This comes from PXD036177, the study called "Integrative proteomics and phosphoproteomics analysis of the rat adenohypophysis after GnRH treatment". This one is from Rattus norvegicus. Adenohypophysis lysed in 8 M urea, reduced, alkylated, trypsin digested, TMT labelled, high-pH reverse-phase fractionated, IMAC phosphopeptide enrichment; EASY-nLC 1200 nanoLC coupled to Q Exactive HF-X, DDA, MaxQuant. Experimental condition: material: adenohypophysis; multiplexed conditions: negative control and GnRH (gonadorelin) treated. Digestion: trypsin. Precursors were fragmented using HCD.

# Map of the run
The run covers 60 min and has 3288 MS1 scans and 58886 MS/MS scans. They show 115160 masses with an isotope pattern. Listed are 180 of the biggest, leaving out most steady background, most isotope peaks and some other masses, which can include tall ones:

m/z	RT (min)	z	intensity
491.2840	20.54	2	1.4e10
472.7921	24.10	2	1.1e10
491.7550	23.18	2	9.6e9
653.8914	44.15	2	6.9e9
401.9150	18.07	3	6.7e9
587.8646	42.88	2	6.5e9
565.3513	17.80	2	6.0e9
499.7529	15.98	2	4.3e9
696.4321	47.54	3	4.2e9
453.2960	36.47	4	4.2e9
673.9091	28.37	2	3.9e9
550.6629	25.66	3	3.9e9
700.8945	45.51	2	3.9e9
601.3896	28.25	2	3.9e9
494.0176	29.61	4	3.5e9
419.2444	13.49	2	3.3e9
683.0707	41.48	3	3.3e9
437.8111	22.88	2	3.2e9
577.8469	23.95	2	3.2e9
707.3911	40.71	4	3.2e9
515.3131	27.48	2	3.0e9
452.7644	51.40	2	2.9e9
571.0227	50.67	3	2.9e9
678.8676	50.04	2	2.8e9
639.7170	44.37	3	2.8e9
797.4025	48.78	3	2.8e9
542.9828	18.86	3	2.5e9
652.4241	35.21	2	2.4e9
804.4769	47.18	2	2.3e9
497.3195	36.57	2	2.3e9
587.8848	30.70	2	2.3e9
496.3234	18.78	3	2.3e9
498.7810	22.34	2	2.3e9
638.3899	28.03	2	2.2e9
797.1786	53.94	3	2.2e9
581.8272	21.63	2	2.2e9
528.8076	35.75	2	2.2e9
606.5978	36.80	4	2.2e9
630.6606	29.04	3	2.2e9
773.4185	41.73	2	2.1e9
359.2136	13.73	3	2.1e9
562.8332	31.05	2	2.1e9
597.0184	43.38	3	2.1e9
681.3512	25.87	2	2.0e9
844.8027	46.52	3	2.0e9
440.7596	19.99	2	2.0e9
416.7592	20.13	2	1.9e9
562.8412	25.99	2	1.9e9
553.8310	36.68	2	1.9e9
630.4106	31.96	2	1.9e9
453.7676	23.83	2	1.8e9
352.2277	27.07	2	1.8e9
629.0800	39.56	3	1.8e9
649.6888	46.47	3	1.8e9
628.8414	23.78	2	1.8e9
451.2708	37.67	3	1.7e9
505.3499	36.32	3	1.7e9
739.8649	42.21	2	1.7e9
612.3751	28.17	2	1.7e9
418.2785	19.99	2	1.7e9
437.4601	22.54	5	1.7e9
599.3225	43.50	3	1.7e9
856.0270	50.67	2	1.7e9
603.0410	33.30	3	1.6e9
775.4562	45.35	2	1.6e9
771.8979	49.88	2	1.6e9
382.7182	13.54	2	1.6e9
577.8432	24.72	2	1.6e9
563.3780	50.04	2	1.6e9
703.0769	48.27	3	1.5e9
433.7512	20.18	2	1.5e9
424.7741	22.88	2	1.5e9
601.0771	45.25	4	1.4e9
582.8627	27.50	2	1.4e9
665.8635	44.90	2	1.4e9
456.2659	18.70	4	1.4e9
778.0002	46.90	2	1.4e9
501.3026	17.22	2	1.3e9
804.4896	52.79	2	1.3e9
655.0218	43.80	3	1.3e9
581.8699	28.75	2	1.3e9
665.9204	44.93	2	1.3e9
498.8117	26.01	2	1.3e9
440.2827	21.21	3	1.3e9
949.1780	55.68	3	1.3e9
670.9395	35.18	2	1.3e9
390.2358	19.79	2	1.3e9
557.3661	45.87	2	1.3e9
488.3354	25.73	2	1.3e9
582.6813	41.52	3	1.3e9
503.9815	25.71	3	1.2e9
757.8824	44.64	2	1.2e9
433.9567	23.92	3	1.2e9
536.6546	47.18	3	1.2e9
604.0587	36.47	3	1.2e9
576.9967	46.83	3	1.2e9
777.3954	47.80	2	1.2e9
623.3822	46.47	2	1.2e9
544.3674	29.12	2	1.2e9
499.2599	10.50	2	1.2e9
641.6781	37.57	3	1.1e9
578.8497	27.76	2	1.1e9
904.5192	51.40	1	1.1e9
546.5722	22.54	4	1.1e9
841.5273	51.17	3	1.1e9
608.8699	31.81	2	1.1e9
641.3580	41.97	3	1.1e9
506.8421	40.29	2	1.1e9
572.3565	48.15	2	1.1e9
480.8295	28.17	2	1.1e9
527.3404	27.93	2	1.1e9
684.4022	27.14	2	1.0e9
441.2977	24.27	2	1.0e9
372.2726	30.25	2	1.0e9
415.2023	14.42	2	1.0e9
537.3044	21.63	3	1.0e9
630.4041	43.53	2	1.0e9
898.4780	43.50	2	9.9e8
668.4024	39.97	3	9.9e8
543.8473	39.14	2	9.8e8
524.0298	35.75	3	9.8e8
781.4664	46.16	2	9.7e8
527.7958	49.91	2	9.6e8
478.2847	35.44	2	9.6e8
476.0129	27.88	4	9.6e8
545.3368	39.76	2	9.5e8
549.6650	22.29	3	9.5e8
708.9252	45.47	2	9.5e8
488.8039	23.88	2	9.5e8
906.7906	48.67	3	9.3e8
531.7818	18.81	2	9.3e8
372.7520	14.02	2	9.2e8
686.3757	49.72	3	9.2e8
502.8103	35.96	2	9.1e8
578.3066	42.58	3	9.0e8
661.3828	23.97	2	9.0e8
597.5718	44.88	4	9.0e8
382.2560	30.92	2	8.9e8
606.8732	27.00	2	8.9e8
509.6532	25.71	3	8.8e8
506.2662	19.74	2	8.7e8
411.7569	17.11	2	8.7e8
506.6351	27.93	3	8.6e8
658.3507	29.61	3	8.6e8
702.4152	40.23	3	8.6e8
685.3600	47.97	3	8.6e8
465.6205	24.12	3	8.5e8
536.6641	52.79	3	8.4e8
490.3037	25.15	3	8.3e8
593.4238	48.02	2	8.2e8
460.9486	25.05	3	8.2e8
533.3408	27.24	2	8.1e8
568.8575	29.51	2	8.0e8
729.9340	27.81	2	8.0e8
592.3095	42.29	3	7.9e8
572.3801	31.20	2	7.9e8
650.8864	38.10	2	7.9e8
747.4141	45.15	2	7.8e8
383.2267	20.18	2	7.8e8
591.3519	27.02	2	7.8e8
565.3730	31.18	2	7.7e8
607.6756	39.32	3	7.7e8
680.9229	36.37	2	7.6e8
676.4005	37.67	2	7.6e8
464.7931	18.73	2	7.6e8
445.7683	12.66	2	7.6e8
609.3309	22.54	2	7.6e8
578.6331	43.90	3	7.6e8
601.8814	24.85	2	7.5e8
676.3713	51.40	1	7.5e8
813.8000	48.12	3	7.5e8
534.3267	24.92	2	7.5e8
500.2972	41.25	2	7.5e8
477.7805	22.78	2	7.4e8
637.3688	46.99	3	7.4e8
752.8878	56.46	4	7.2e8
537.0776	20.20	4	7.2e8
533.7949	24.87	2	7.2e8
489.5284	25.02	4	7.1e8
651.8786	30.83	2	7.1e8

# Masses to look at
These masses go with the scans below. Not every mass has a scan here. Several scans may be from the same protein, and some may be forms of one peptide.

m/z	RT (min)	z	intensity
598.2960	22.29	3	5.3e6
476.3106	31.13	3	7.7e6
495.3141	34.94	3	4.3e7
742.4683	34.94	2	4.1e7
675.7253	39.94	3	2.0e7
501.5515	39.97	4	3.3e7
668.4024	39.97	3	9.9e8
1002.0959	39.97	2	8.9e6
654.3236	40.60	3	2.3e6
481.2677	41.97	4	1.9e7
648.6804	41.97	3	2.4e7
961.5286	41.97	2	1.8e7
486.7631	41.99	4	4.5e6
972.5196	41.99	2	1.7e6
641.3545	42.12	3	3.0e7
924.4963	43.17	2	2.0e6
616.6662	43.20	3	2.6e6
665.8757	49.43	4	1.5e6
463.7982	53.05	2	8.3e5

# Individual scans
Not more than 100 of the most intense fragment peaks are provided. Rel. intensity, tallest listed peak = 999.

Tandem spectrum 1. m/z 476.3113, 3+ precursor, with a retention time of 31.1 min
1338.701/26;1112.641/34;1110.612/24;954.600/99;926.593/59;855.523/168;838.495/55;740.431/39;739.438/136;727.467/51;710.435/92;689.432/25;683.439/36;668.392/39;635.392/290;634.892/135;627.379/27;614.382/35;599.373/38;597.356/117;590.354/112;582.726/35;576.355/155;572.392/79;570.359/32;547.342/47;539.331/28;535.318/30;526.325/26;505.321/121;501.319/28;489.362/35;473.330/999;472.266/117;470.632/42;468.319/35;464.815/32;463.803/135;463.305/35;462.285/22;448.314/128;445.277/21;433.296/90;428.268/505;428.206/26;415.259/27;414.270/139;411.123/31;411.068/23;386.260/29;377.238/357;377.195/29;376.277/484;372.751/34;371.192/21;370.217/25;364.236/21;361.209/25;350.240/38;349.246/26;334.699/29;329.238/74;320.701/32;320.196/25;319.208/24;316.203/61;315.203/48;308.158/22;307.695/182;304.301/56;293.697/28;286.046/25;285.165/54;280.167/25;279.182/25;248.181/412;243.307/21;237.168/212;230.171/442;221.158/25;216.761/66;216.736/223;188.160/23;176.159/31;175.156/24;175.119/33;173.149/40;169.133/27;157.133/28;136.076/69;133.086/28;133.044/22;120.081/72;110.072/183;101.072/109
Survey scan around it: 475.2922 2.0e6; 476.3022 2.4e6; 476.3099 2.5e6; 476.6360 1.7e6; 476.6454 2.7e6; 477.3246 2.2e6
Call: (tmt)-RVEIQVPK(tmt) - outside chance; (tmt)-TGIVSAPVPK(tmt) - outside chance
Different peptides fit this precursor.
Peak annotations, assuming the first: [(376.277, "y1"), (473.330, "y2"), (237.168, "y2^2"), (572.392, "y3"), (614.382, "b3"), (307.695, "b3^2"), (727.467, "b4"), (364.236, "b4^2"), (855.523, "b5"), (428.268, "b5^2"), (954.600, "b6"), (526.325, "b7^2"), (683.439, "y4-NH3"), (468.319, "b2-NH3"), (597.356, "b3-NH3"), (710.435, "b4-NH3"), (838.495, "b5-NH3"), (470.632, "prec-NH3^3"), (371.192, "int(EIQ)"), (101.072, "Q immonium"), (230.171, "cleaved tag")]

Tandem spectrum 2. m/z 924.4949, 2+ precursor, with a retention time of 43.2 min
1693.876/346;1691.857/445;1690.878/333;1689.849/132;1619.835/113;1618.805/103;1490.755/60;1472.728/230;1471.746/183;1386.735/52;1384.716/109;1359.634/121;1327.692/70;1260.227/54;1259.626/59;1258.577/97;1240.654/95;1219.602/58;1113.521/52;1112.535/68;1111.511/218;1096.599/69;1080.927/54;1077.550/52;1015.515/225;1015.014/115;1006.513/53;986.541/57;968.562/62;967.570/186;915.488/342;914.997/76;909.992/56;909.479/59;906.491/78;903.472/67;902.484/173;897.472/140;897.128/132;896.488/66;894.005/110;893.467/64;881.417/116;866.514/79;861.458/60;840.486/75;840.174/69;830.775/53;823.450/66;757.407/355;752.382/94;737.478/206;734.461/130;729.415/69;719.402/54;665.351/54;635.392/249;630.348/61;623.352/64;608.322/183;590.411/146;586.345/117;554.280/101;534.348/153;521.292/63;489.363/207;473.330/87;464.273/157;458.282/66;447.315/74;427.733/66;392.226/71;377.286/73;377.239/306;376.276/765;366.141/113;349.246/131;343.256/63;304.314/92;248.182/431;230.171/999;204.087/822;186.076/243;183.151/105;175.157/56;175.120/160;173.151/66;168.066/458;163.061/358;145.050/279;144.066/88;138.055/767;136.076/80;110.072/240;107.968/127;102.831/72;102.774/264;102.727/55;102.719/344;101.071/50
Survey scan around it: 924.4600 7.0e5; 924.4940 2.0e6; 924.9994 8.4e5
Call: (tmt)-FSGSGSETEFTLK(tmt) - secure
Peak annotations: [(376.276, "y1"), (489.363, "y2"), (590.411, "y3"), (737.478, "y4"), (866.514, "y5"), (967.570, "y6"), (1096.599, "y7"), (1240.654, "y9"), (1327.692, "y10"), (1384.716, "y11"), (1471.746, "y12"), (377.239, "b1"), (464.273, "b2"), (521.292, "b3"), (608.322, "b4"), (665.351, "b5"), (752.382, "b6"), (881.417, "b7"), (1111.511, "b9"), (1258.577, "b10"), (1359.634, "b11"), (1472.728, "b12"), (349.246, "a1"), (915.488, "prec-H2O^2"), (230.171, "cleaved tag")]

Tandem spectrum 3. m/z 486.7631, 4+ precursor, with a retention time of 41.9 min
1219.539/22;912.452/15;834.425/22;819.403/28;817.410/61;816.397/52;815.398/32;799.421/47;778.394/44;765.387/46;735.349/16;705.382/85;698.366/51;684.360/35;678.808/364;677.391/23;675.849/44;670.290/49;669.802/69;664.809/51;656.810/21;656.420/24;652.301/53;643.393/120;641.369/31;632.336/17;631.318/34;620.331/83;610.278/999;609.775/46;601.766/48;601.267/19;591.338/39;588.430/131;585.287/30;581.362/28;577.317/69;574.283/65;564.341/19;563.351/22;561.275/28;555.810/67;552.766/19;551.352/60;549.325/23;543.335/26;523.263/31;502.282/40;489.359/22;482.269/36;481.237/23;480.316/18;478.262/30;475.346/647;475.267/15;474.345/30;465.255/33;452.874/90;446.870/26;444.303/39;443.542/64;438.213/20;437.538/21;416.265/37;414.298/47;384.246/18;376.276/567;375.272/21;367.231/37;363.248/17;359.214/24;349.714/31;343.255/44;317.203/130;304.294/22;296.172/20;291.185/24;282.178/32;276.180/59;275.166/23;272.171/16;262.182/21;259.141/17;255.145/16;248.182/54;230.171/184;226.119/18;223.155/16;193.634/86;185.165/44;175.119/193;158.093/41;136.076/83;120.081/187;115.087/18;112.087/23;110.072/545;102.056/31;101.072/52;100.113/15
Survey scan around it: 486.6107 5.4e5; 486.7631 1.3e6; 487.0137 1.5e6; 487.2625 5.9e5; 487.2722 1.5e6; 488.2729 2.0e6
Call: (tmt)-SPYQEFTDHLVK(tmt) + a sodium ion in place of a proton (+21.982 Da) (site open) - probable
Peak annotations: [(376.276, "y1"), (475.346, "y2"), (588.430, "y3"), (363.248, "y4^2"), (555.810, "y7^2"), (620.331, "y8^2"), (684.360, "y9^2"), (317.203, "b1"), (577.317, "b3"), (705.382, "b4"), (834.425, "b5"), (1219.539, "b8"), (678.808, "b9^2"), (735.349, "b10^2"), (675.849, "y9-NH3^2"), (669.802, "b9-H2O^2"), (670.290, "b9-NH3^2"), (549.325, "a3"), (101.072, "Q immonium"), (102.056, "E immonium"), (110.072, "H immonium"), (120.081, "F immonium"), (136.076, "Y immonium"), (230.171, "cleaved tag")]

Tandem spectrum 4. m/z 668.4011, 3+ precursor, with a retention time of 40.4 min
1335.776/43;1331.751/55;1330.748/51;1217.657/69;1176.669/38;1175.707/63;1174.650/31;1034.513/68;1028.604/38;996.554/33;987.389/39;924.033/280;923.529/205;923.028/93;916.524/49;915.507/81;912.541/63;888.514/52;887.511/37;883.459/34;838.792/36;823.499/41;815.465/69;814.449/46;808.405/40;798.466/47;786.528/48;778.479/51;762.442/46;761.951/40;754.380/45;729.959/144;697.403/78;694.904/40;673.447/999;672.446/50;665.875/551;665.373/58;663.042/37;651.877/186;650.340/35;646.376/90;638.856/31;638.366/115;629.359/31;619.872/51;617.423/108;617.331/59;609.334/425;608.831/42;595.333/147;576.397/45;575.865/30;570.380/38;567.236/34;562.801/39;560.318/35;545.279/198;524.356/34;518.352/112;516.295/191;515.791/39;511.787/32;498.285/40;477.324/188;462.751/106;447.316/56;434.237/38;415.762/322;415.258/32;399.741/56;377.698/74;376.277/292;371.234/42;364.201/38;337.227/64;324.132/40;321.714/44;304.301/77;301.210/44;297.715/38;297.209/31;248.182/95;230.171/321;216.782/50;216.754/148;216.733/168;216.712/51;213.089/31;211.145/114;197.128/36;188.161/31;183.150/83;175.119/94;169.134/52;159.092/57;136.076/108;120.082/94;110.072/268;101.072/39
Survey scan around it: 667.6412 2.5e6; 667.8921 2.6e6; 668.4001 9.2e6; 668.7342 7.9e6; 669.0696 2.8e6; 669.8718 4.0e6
Call: (tmt)-AEDK(tmt)EWIPVTK(tmt) - secure
Peak annotations: [(376.277, "y1"), (477.324, "y2"), (576.397, "y3"), (673.447, "y4"), (337.227, "y4^2"), (786.528, "y5"), (729.959, "y8^2"), (301.210, "b1"), (545.279, "b3"), (516.295, "b5^2"), (1217.657, "b6"), (609.334, "b6^2"), (1330.748, "b7"), (665.875, "b7^2"), (814.449, "b10^2"), (778.479, "y9-H2O^2"), (159.092, "W immonium"), (230.171, "cleaved tag"), (1331.751, "b7 13C")]

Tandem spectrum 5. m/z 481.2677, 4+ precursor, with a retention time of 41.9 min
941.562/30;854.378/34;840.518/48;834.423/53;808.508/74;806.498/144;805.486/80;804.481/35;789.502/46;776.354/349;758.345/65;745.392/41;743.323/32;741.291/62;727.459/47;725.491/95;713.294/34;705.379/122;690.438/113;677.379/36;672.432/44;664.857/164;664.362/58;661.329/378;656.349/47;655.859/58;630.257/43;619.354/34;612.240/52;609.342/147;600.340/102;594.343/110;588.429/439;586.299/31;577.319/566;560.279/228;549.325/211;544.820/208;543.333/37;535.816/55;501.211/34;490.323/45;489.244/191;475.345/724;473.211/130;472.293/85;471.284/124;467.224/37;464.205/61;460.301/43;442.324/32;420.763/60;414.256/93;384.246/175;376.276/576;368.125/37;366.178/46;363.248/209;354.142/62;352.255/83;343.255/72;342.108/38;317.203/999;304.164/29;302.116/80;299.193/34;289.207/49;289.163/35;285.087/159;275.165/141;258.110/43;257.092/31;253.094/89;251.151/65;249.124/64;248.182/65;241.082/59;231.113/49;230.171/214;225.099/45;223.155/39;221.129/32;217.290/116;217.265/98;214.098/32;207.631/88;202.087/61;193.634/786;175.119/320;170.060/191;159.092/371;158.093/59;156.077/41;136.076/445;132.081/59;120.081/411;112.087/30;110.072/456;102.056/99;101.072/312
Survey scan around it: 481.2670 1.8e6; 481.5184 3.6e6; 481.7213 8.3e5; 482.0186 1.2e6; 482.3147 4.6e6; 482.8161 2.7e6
Relative to scan 3, this peptide measures about 21.98 Da lighter. The peaks in common include scan 3's b1, b3, b4, b5, y1, y2, y3 and y4^2. Moved by the same mass, divided by the ion's charge: that scan's y7^2 to 544.820, y8^2 to 609.342.
Call: (tmt)-SPYQEFTDHLVK(tmt) - secure
Peak annotations: [(376.276, "y1"), (475.345, "y2"), (588.429, "y3"), (725.491, "y4"), (363.248, "y4^2"), (840.518, "y5"), (420.763, "y5^2"), (941.562, "y6"), (471.284, "y6^2"), (544.820, "y7^2"), (609.342, "y8^2"), (317.203, "b1"), (414.256, "b2"), (577.319, "b3"), (705.379, "b4"), (834.423, "b5"), (535.816, "y7-H2O^2"), (600.340, "y8-H2O^2"), (664.362, "y9-H2O^2"), (664.857, "y9-NH3^2"), (289.207, "a1"), (549.325, "a3"), (677.379, "a4"), (221.129, "int(FT-CO)"), (223.155, "int(HL-CO)"), (225.099, "int(DH-CO)"), (231.113, "int(FT-H2O)"), (249.124, "int(FT)"), (251.151, "int(HL)"), (253.094, "int(DH)"), (258.110, "int(QE)"), (354.142, "int(TDH)"), (366.178, "int(DHL)"), (467.224, "int(TDHL)"), (501.211, "int(FTDH)"), (101.072, "Q immonium"), (102.056, "E immonium"), (110.072, "H immonium"), (120.081, "F immonium"), (136.076, "Y immonium"), (230.171, "cleaved tag")]

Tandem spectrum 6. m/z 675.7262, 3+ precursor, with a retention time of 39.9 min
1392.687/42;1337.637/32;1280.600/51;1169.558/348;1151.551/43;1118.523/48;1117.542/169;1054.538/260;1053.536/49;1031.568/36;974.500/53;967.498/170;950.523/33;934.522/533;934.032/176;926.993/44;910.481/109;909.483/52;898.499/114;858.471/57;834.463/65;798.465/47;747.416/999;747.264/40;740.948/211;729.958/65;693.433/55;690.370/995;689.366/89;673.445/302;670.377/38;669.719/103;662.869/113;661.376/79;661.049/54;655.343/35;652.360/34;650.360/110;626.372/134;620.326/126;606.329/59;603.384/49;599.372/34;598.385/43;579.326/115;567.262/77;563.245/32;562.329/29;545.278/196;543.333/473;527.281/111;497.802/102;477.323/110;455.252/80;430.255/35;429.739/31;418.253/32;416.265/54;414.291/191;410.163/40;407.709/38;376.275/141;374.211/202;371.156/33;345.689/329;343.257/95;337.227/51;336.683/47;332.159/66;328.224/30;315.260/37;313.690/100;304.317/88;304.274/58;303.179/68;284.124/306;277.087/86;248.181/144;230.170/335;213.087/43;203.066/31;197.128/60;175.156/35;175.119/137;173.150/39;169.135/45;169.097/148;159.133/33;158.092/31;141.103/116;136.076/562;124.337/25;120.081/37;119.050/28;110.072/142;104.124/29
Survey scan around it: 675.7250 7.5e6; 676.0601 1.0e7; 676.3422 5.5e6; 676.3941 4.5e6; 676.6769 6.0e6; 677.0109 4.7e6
Call: (tmt)-AEDK(tmt)EWIPVTK(tmt) and a sodium ion in place of a proton (+21.982 Da), position not fixed by the fragments - uncertain
Peak annotations: [(376.275, "y1"), (477.323, "y2"), (673.445, "y4"), (337.227, "y4^2"), (562.329, "y7^2"), (740.948, "y8^2"), (798.465, "y9^2"), (430.255, "b2"), (545.278, "b3"), (527.281, "b5^2"), (620.326, "b6^2"), (328.224, "y4-H2O^2"), (669.719, "prec-H2O^3"), (230.170, "cleaved tag")]

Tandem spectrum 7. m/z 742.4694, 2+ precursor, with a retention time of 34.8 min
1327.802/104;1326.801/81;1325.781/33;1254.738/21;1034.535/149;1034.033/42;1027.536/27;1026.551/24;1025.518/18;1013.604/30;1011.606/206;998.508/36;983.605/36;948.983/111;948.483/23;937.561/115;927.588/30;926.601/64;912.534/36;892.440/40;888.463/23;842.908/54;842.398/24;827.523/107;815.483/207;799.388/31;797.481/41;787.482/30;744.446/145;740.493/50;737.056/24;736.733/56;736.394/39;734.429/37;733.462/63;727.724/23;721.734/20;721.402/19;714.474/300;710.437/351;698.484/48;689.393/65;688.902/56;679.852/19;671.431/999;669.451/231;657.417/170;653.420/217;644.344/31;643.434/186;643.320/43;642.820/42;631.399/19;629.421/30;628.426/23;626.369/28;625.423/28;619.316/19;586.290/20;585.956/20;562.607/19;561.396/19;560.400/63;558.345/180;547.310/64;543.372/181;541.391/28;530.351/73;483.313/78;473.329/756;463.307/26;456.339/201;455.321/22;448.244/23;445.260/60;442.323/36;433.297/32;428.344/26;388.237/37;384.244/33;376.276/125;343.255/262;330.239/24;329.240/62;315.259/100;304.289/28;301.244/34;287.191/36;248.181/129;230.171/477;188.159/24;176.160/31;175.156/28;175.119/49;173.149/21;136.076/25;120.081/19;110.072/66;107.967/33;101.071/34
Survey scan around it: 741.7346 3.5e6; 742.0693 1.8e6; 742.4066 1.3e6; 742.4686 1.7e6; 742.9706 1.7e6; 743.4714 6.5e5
Call: (tmt)-GTGIVSAPVPK(tmt) - secure
Peak annotations: [(376.276, "y1"), (473.329, "y2"), (669.451, "y4"), (740.493, "y5"), (827.523, "y6"), (287.191, "b1"), (388.237, "b2"), (445.260, "b3"), (558.345, "b4"), (657.417, "b5"), (744.446, "b6"), (815.483, "b7"), (912.534, "b8"), (1011.606, "b9"), (455.321, "y2-H2O"), (797.481, "b7-H2O"), (530.351, "a4"), (629.421, "a5"), (983.605, "a9"), (733.462, "prec-H2O^2"), (230.171, "cleaved tag")]

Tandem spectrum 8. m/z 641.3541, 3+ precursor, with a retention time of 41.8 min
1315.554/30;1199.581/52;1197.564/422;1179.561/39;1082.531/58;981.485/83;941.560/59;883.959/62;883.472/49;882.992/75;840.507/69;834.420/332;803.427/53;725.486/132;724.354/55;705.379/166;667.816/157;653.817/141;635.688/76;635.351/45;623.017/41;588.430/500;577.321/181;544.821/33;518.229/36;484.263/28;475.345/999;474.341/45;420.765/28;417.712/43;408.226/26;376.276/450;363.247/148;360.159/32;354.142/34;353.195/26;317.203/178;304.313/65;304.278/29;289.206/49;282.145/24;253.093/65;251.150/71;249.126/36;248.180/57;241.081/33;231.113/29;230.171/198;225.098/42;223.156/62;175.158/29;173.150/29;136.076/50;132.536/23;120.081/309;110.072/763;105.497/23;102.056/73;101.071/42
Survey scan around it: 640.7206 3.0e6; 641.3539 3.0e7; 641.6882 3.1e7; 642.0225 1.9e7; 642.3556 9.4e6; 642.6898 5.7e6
Same neutral mass as scan 5, in a different charge state and at about the same time. The peaks in common include scan 5's y2, y3, y4, y4^2, y5, y5^2, y6 and y7^2.
Call: (tmt)-SPYQEFTDHLVK(tmt) - secure
Peak annotations: [(376.276, "y1"), (475.345, "y2"), (588.430, "y3"), (725.486, "y4"), (363.247, "y4^2"), (840.507, "y5"), (420.765, "y5^2"), (941.560, "y6"), (544.821, "y7^2"), (803.427, "y11^2"), (317.203, "b1"), (577.321, "b3"), (705.379, "b4"), (834.420, "b5"), (981.485, "b6"), (1082.531, "b7"), (1197.564, "b8"), (667.816, "b9^2"), (724.354, "b10^2"), (1179.561, "b8-H2O"), (289.206, "a1"), (635.351, "prec-H2O^3"), (223.156, "int(HL-CO)"), (225.098, "int(DH-CO)"), (231.113, "int(FT-H2O)"), (249.126, "int(FT)"), (251.150, "int(HL)"), (253.093, "int(DH)"), (354.142, "int(TDH)"), (101.071, "Q immonium"), (102.056, "E immonium"), (110.072, "H immonium"), (120.081, "F immonium"), (136.076, "Y immonium"), (230.171, "cleaved tag"), (635.688, "prec-H2O^3 13C")]

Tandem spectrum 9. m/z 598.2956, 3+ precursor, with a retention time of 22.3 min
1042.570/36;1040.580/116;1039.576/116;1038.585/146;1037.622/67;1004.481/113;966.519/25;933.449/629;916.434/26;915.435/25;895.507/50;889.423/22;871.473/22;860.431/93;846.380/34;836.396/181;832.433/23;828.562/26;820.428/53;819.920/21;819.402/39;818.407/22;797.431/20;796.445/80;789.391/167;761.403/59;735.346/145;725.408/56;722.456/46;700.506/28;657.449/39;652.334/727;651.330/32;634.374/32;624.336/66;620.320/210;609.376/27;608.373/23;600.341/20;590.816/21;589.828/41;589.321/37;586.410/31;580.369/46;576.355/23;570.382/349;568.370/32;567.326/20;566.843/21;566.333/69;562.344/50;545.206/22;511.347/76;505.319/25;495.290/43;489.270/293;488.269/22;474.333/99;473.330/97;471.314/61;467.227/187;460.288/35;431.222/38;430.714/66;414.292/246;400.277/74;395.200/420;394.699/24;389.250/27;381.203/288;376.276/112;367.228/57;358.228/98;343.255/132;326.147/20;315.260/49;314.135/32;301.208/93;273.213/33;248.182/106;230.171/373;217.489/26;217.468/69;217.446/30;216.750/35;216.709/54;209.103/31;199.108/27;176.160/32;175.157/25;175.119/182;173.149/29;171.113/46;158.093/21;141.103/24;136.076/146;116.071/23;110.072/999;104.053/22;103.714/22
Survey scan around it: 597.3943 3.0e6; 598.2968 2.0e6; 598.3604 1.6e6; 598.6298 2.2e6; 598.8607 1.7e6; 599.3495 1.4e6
Call: (tmt)-QMYHAPTDC(cam)ATIR - secure
Peak annotations: [(175.119, "y1"), (389.250, "y3"), (460.288, "y4"), (620.320, "y5"), (735.346, "y6"), (836.396, "y7"), (933.449, "y8"), (467.227, "y8^2"), (1004.481, "y9"), (358.228, "b1"), (489.270, "b2"), (652.334, "b3"), (789.391, "b4"), (395.200, "b4^2"), (860.431, "b5"), (430.714, "b5^2"), (158.093, "y1-NH3"), (915.435, "y8-H2O"), (624.336, "a3"), (832.433, "a5"), (171.113, "int(PT-CO)"), (199.108, "int(PT)"), (209.103, "int(HA)"), (314.135, "int(PTD)"), (545.206, "int(PTDC(cam)A)"), (104.053, "M immonium"), (110.072, "H immonium"), (136.076, "Y immonium"), (230.171, "cleaved tag"), (916.434, "y8-H2O 13C")]
Likely interfering peptide: (tmt)-AVAYGEK(tmt) (2+), giving y1 376.276, b2 400.277, b3 471.314, y2 505.319, y3 562.344, b4 634.374, y4 725.408, y5 796.445, y6 895.507

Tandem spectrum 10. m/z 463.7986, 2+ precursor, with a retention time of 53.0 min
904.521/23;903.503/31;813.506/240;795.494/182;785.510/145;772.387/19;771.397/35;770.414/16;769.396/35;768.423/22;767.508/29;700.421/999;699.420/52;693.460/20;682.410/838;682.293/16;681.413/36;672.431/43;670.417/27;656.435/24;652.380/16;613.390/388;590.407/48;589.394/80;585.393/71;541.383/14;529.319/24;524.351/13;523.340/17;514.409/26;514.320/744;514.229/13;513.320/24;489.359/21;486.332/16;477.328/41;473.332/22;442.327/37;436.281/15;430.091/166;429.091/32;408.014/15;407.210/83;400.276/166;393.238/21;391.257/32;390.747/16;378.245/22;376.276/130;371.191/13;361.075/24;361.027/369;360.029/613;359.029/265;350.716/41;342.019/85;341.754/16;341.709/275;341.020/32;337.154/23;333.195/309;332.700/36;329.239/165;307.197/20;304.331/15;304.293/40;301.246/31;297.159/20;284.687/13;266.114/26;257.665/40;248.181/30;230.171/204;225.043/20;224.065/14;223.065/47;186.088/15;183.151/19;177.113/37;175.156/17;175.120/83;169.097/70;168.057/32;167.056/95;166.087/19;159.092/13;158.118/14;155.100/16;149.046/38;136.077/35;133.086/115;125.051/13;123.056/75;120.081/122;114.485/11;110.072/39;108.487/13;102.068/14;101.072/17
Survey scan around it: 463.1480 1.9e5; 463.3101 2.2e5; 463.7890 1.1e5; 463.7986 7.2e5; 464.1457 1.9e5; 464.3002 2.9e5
Call: unknown

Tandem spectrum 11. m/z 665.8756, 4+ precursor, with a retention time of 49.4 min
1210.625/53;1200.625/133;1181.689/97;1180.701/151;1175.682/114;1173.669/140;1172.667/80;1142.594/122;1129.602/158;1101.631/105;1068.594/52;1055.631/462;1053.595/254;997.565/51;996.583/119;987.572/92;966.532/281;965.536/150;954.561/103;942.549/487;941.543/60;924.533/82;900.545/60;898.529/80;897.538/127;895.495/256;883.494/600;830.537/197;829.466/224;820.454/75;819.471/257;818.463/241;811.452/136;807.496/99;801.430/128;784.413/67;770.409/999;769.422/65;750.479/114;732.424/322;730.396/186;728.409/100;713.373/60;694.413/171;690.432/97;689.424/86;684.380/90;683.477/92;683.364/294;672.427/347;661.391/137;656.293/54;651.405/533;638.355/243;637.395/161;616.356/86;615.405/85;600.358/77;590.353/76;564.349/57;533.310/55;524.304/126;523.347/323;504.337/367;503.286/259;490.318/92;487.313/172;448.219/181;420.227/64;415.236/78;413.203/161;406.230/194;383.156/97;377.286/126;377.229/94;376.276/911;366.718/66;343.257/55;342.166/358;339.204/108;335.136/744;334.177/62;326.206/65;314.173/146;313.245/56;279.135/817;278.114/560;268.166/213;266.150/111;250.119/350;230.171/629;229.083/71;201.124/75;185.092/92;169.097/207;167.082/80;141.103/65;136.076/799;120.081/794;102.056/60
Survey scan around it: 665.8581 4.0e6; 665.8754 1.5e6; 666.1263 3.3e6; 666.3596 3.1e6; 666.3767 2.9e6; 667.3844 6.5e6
Call: (ac)-ADLANEEK(tmt)PAVAPSVFVFQK(tmt) - secure
Peak annotations: [(376.276, "y1"), (504.337, "y2"), (651.405, "y3"), (326.206, "y3^2"), (750.479, "y4"), (897.538, "y5"), (1180.701, "y8"), (229.083, "b2"), (342.166, "b3"), (413.203, "b4"), (656.293, "b6"), (1142.594, "b8"), (487.313, "y2-NH3"), (314.173, "a3"), (268.166, "int(PAV)"), (334.177, "int(SVF)"), (339.204, "int(PAVA)"), (616.356, "int(EEK(tmt))"), (730.396, "int(NEEK(tmt))"), (102.056, "E immonium"), (120.081, "F immonium"), (230.171, "cleaved tag")]
Likely interfering peptide: (tmt)-FFIGFGGK(tmt) (2+), giving y3 490.318, b3 637.395, b4 694.413, y6 807.496, y7 954.561

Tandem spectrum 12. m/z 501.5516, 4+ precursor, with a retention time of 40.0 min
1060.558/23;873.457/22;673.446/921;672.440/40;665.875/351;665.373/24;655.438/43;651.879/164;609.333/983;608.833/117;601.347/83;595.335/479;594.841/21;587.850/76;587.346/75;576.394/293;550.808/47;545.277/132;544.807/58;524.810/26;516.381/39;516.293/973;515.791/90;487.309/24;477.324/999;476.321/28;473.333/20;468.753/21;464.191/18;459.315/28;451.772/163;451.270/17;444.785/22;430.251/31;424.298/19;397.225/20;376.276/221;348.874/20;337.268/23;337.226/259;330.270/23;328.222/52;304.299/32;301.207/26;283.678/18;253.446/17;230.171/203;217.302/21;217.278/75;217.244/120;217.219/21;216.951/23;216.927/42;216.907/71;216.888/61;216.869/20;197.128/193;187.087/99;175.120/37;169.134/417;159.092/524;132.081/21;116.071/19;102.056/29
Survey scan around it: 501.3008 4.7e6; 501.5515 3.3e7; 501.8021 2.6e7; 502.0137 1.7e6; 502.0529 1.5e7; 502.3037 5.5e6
Same neutral mass as scan 4, at another charge and at about the same time. The peaks in common include scan 4's b5^2, b6^2, b7^2, y1, y2, y3, y4 and y4^2.
Call: (tmt)-AEDK(tmt)EWIPVTK(tmt) - secure
Peak annotations: [(376.276, "y1"), (477.324, "y2"), (576.394, "y3"), (673.446, "y4"), (337.226, "y4^2"), (301.207, "b1"), (430.251, "b2"), (545.277, "b3"), (451.772, "b4^2"), (516.293, "b5^2"), (609.333, "b6^2"), (665.875, "b7^2"), (459.315, "y2-H2O"), (655.438, "y4-H2O"), (328.222, "y4-H2O^2"), (169.134, "int(PV-CO)"), (197.128, "int(PV)"), (397.225, "int(WIP)"), (487.309, "int(K(tmt)E)"), (102.056, "E immonium"), (159.092, "W immonium"), (230.171, "cleaved tag")]

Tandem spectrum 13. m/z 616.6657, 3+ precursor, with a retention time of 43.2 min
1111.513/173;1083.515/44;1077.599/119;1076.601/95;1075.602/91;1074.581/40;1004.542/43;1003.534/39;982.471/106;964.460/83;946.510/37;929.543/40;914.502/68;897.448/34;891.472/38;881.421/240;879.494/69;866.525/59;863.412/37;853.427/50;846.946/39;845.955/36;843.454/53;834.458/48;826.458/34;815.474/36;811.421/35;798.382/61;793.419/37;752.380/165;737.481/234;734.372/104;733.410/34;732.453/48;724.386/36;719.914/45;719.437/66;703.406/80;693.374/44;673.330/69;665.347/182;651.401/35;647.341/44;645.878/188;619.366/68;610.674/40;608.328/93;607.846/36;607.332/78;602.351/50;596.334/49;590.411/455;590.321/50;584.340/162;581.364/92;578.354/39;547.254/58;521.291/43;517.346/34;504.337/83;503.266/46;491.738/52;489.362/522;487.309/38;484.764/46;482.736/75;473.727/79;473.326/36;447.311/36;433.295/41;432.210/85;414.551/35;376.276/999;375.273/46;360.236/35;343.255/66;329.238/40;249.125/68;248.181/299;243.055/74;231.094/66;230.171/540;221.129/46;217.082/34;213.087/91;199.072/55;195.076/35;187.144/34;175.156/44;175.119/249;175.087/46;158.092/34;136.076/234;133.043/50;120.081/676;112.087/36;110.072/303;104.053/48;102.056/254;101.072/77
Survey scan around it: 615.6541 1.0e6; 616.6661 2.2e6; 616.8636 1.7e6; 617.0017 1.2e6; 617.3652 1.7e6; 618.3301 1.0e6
Same neutral mass as scan 2, in a different charge state and at about the same time. The peaks in common include that scan's b6, b7, b9, y1, y2, y3, y4 and y5.
Call: (tmt)-FSGSGSETEFTLK(tmt) - secure
Peak annotations: [(376.276, "y1"), (489.362, "y2"), (590.411, "y3"), (737.481, "y4"), (866.525, "y5"), (521.291, "b3"), (608.328, "b4"), (665.347, "b5"), (752.380, "b6"), (881.421, "b7"), (982.471, "b8"), (1111.513, "b9"), (360.236, "y4-H2O^2"), (590.321, "b4-H2O"), (647.341, "b5-H2O"), (734.372, "b6-H2O"), (863.412, "b7-H2O"), (964.460, "b8-H2O"), (724.386, "a6"), (853.427, "a7"), (1083.515, "a9"), (199.072, "int(SE-H2O)"), (217.082, "int(SE)"), (221.129, "int(FT-CO)"), (249.125, "int(FT)"), (102.056, "E immonium"), (120.081, "F immonium"), (230.171, "cleaved tag")]

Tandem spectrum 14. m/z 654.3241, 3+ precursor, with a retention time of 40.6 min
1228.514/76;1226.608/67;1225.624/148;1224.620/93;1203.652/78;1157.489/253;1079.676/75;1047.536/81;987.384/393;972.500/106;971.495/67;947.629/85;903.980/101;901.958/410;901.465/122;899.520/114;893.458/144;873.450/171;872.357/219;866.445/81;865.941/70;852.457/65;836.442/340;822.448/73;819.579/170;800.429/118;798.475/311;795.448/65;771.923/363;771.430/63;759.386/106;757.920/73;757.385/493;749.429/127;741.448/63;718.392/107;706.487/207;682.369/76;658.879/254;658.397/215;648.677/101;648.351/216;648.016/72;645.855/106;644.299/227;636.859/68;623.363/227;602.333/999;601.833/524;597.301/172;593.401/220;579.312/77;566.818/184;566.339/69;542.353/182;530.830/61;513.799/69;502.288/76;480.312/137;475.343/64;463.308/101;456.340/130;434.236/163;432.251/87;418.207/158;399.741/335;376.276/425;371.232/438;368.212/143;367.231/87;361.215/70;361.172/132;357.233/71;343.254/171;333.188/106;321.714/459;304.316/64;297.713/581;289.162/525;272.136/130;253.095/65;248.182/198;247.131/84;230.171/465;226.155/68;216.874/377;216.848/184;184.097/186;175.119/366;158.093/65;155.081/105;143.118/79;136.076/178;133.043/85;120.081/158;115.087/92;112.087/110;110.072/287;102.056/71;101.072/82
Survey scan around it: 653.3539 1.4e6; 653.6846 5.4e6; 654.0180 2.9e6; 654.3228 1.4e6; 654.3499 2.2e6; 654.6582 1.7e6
Call: (tmt)-LLMMAGIEDC(cam)YTSAR with an M+1 precursor - favoured
Peak annotations: [(175.119, "y1"), (333.188, "y3"), (434.236, "y4"), (597.301, "y5"), (872.357, "y7"), (343.254, "b1"), (456.340, "b2"), (158.093, "y1-NH3"), (102.056, "E immonium"), (112.087, "R-NH3 immonium"), (133.043, "C(cam) immonium"), (136.076, "Y immonium"), (230.171, "cleaved tag")]

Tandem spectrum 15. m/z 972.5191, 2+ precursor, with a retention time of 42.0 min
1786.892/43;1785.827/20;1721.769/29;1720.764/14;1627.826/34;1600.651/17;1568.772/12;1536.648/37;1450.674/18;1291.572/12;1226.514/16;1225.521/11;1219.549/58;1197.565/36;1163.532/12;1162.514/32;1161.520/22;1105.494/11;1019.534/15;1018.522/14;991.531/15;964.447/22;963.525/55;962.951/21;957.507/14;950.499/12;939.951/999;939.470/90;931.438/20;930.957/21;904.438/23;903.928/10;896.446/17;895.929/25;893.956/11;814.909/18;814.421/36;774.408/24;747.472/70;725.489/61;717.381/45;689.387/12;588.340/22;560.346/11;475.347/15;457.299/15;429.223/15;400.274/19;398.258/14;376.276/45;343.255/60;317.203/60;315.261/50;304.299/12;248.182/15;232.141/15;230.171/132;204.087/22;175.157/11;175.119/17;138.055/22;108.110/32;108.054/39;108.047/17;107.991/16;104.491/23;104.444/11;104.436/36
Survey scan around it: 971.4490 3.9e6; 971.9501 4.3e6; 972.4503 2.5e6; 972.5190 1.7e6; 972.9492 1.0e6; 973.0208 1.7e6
Call: (tmt)-SPYQEFTDHLVK(tmt) + a sodium ion in place of a proton (+21.982 Da) (site open) - uncertain
Peak annotations: [(376.276, "y1"), (475.347, "y2"), (725.489, "y4"), (1627.826, "y11"), (814.421, "y11^2"), (317.203, "b1"), (1219.549, "b8"), (1568.772, "b11"), (230.171, "cleaved tag")]

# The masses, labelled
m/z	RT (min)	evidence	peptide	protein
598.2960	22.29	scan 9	(tmt)-QMYHAPTDC(cam)ATIR	Arih2
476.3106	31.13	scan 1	(tmt)-RVEIQVPK(tmt) (only a guess)	-
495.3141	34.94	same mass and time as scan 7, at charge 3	(tmt)-GTGIVSAPVPK(tmt)	Rps2
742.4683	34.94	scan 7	(tmt)-GTGIVSAPVPK(tmt)	Rps2
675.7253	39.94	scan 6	(tmt)-AEDK(tmt)EWIPVTK(tmt) with a sodium ion in place of a proton (+21.982 Da); the site is not settled (only a guess)	Rps2, if the peptide is right
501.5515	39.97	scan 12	(tmt)-AEDK(tmt)EWIPVTK(tmt)	Rps2
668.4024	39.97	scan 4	(tmt)-AEDK(tmt)EWIPVTK(tmt)	Rps2
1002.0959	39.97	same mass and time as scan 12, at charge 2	(tmt)-AEDK(tmt)EWIPVTK(tmt)	Rps2
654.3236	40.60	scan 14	(tmt)-LLMMAGIEDC(cam)YTSAR with an M+1 precursor (uncertain)	a variant or close relative of Rps2, if the peptide is right
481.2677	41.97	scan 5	(tmt)-SPYQEFTDHLVK(tmt)	Rps2
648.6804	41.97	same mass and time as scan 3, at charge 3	(tmt)-SPYQEFTDHLVK(tmt) with a sodium ion in place of a proton (+21.982 Da) (unlocalised)	Rps2
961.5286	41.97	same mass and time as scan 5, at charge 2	(tmt)-SPYQEFTDHLVK(tmt)	Rps2
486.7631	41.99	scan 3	(tmt)-SPYQEFTDHLVK(tmt) with a sodium ion in place of a proton (+21.982 Da); the site is not settled	Rps2
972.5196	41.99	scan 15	(tmt)-SPYQEFTDHLVK(tmt) and a sodium ion in place of a proton (+21.982 Da), position not fixed by the fragments (only a guess)	Rps2, if the peptide is right
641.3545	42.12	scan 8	(tmt)-SPYQEFTDHLVK(tmt)	Rps2
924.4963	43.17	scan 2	(tmt)-FSGSGSETEFTLK(tmt)	Ig-like domain-containing protein (A0ABK0M0W6)
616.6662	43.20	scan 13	(tmt)-FSGSGSETEFTLK(tmt)	Ig-like domain-containing protein (A0ABK0M0W6)
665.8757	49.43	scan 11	(ac)-ADLANEEK(tmt)PAVAPSVFVFQK(tmt)	Ran-binding protein 3 (A6KQV6)
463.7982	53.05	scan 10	unlabelled	-

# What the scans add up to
- Scans 3, 4, 5, 7, 8 and 12: 3 peptides of Small ribosomal subunit protein uS5 (Rps2, P27952). These scans cover residues 55-65, 201-211 and 264-275 of its 293 residues. Scans 6, 14 and 15 may belong here too.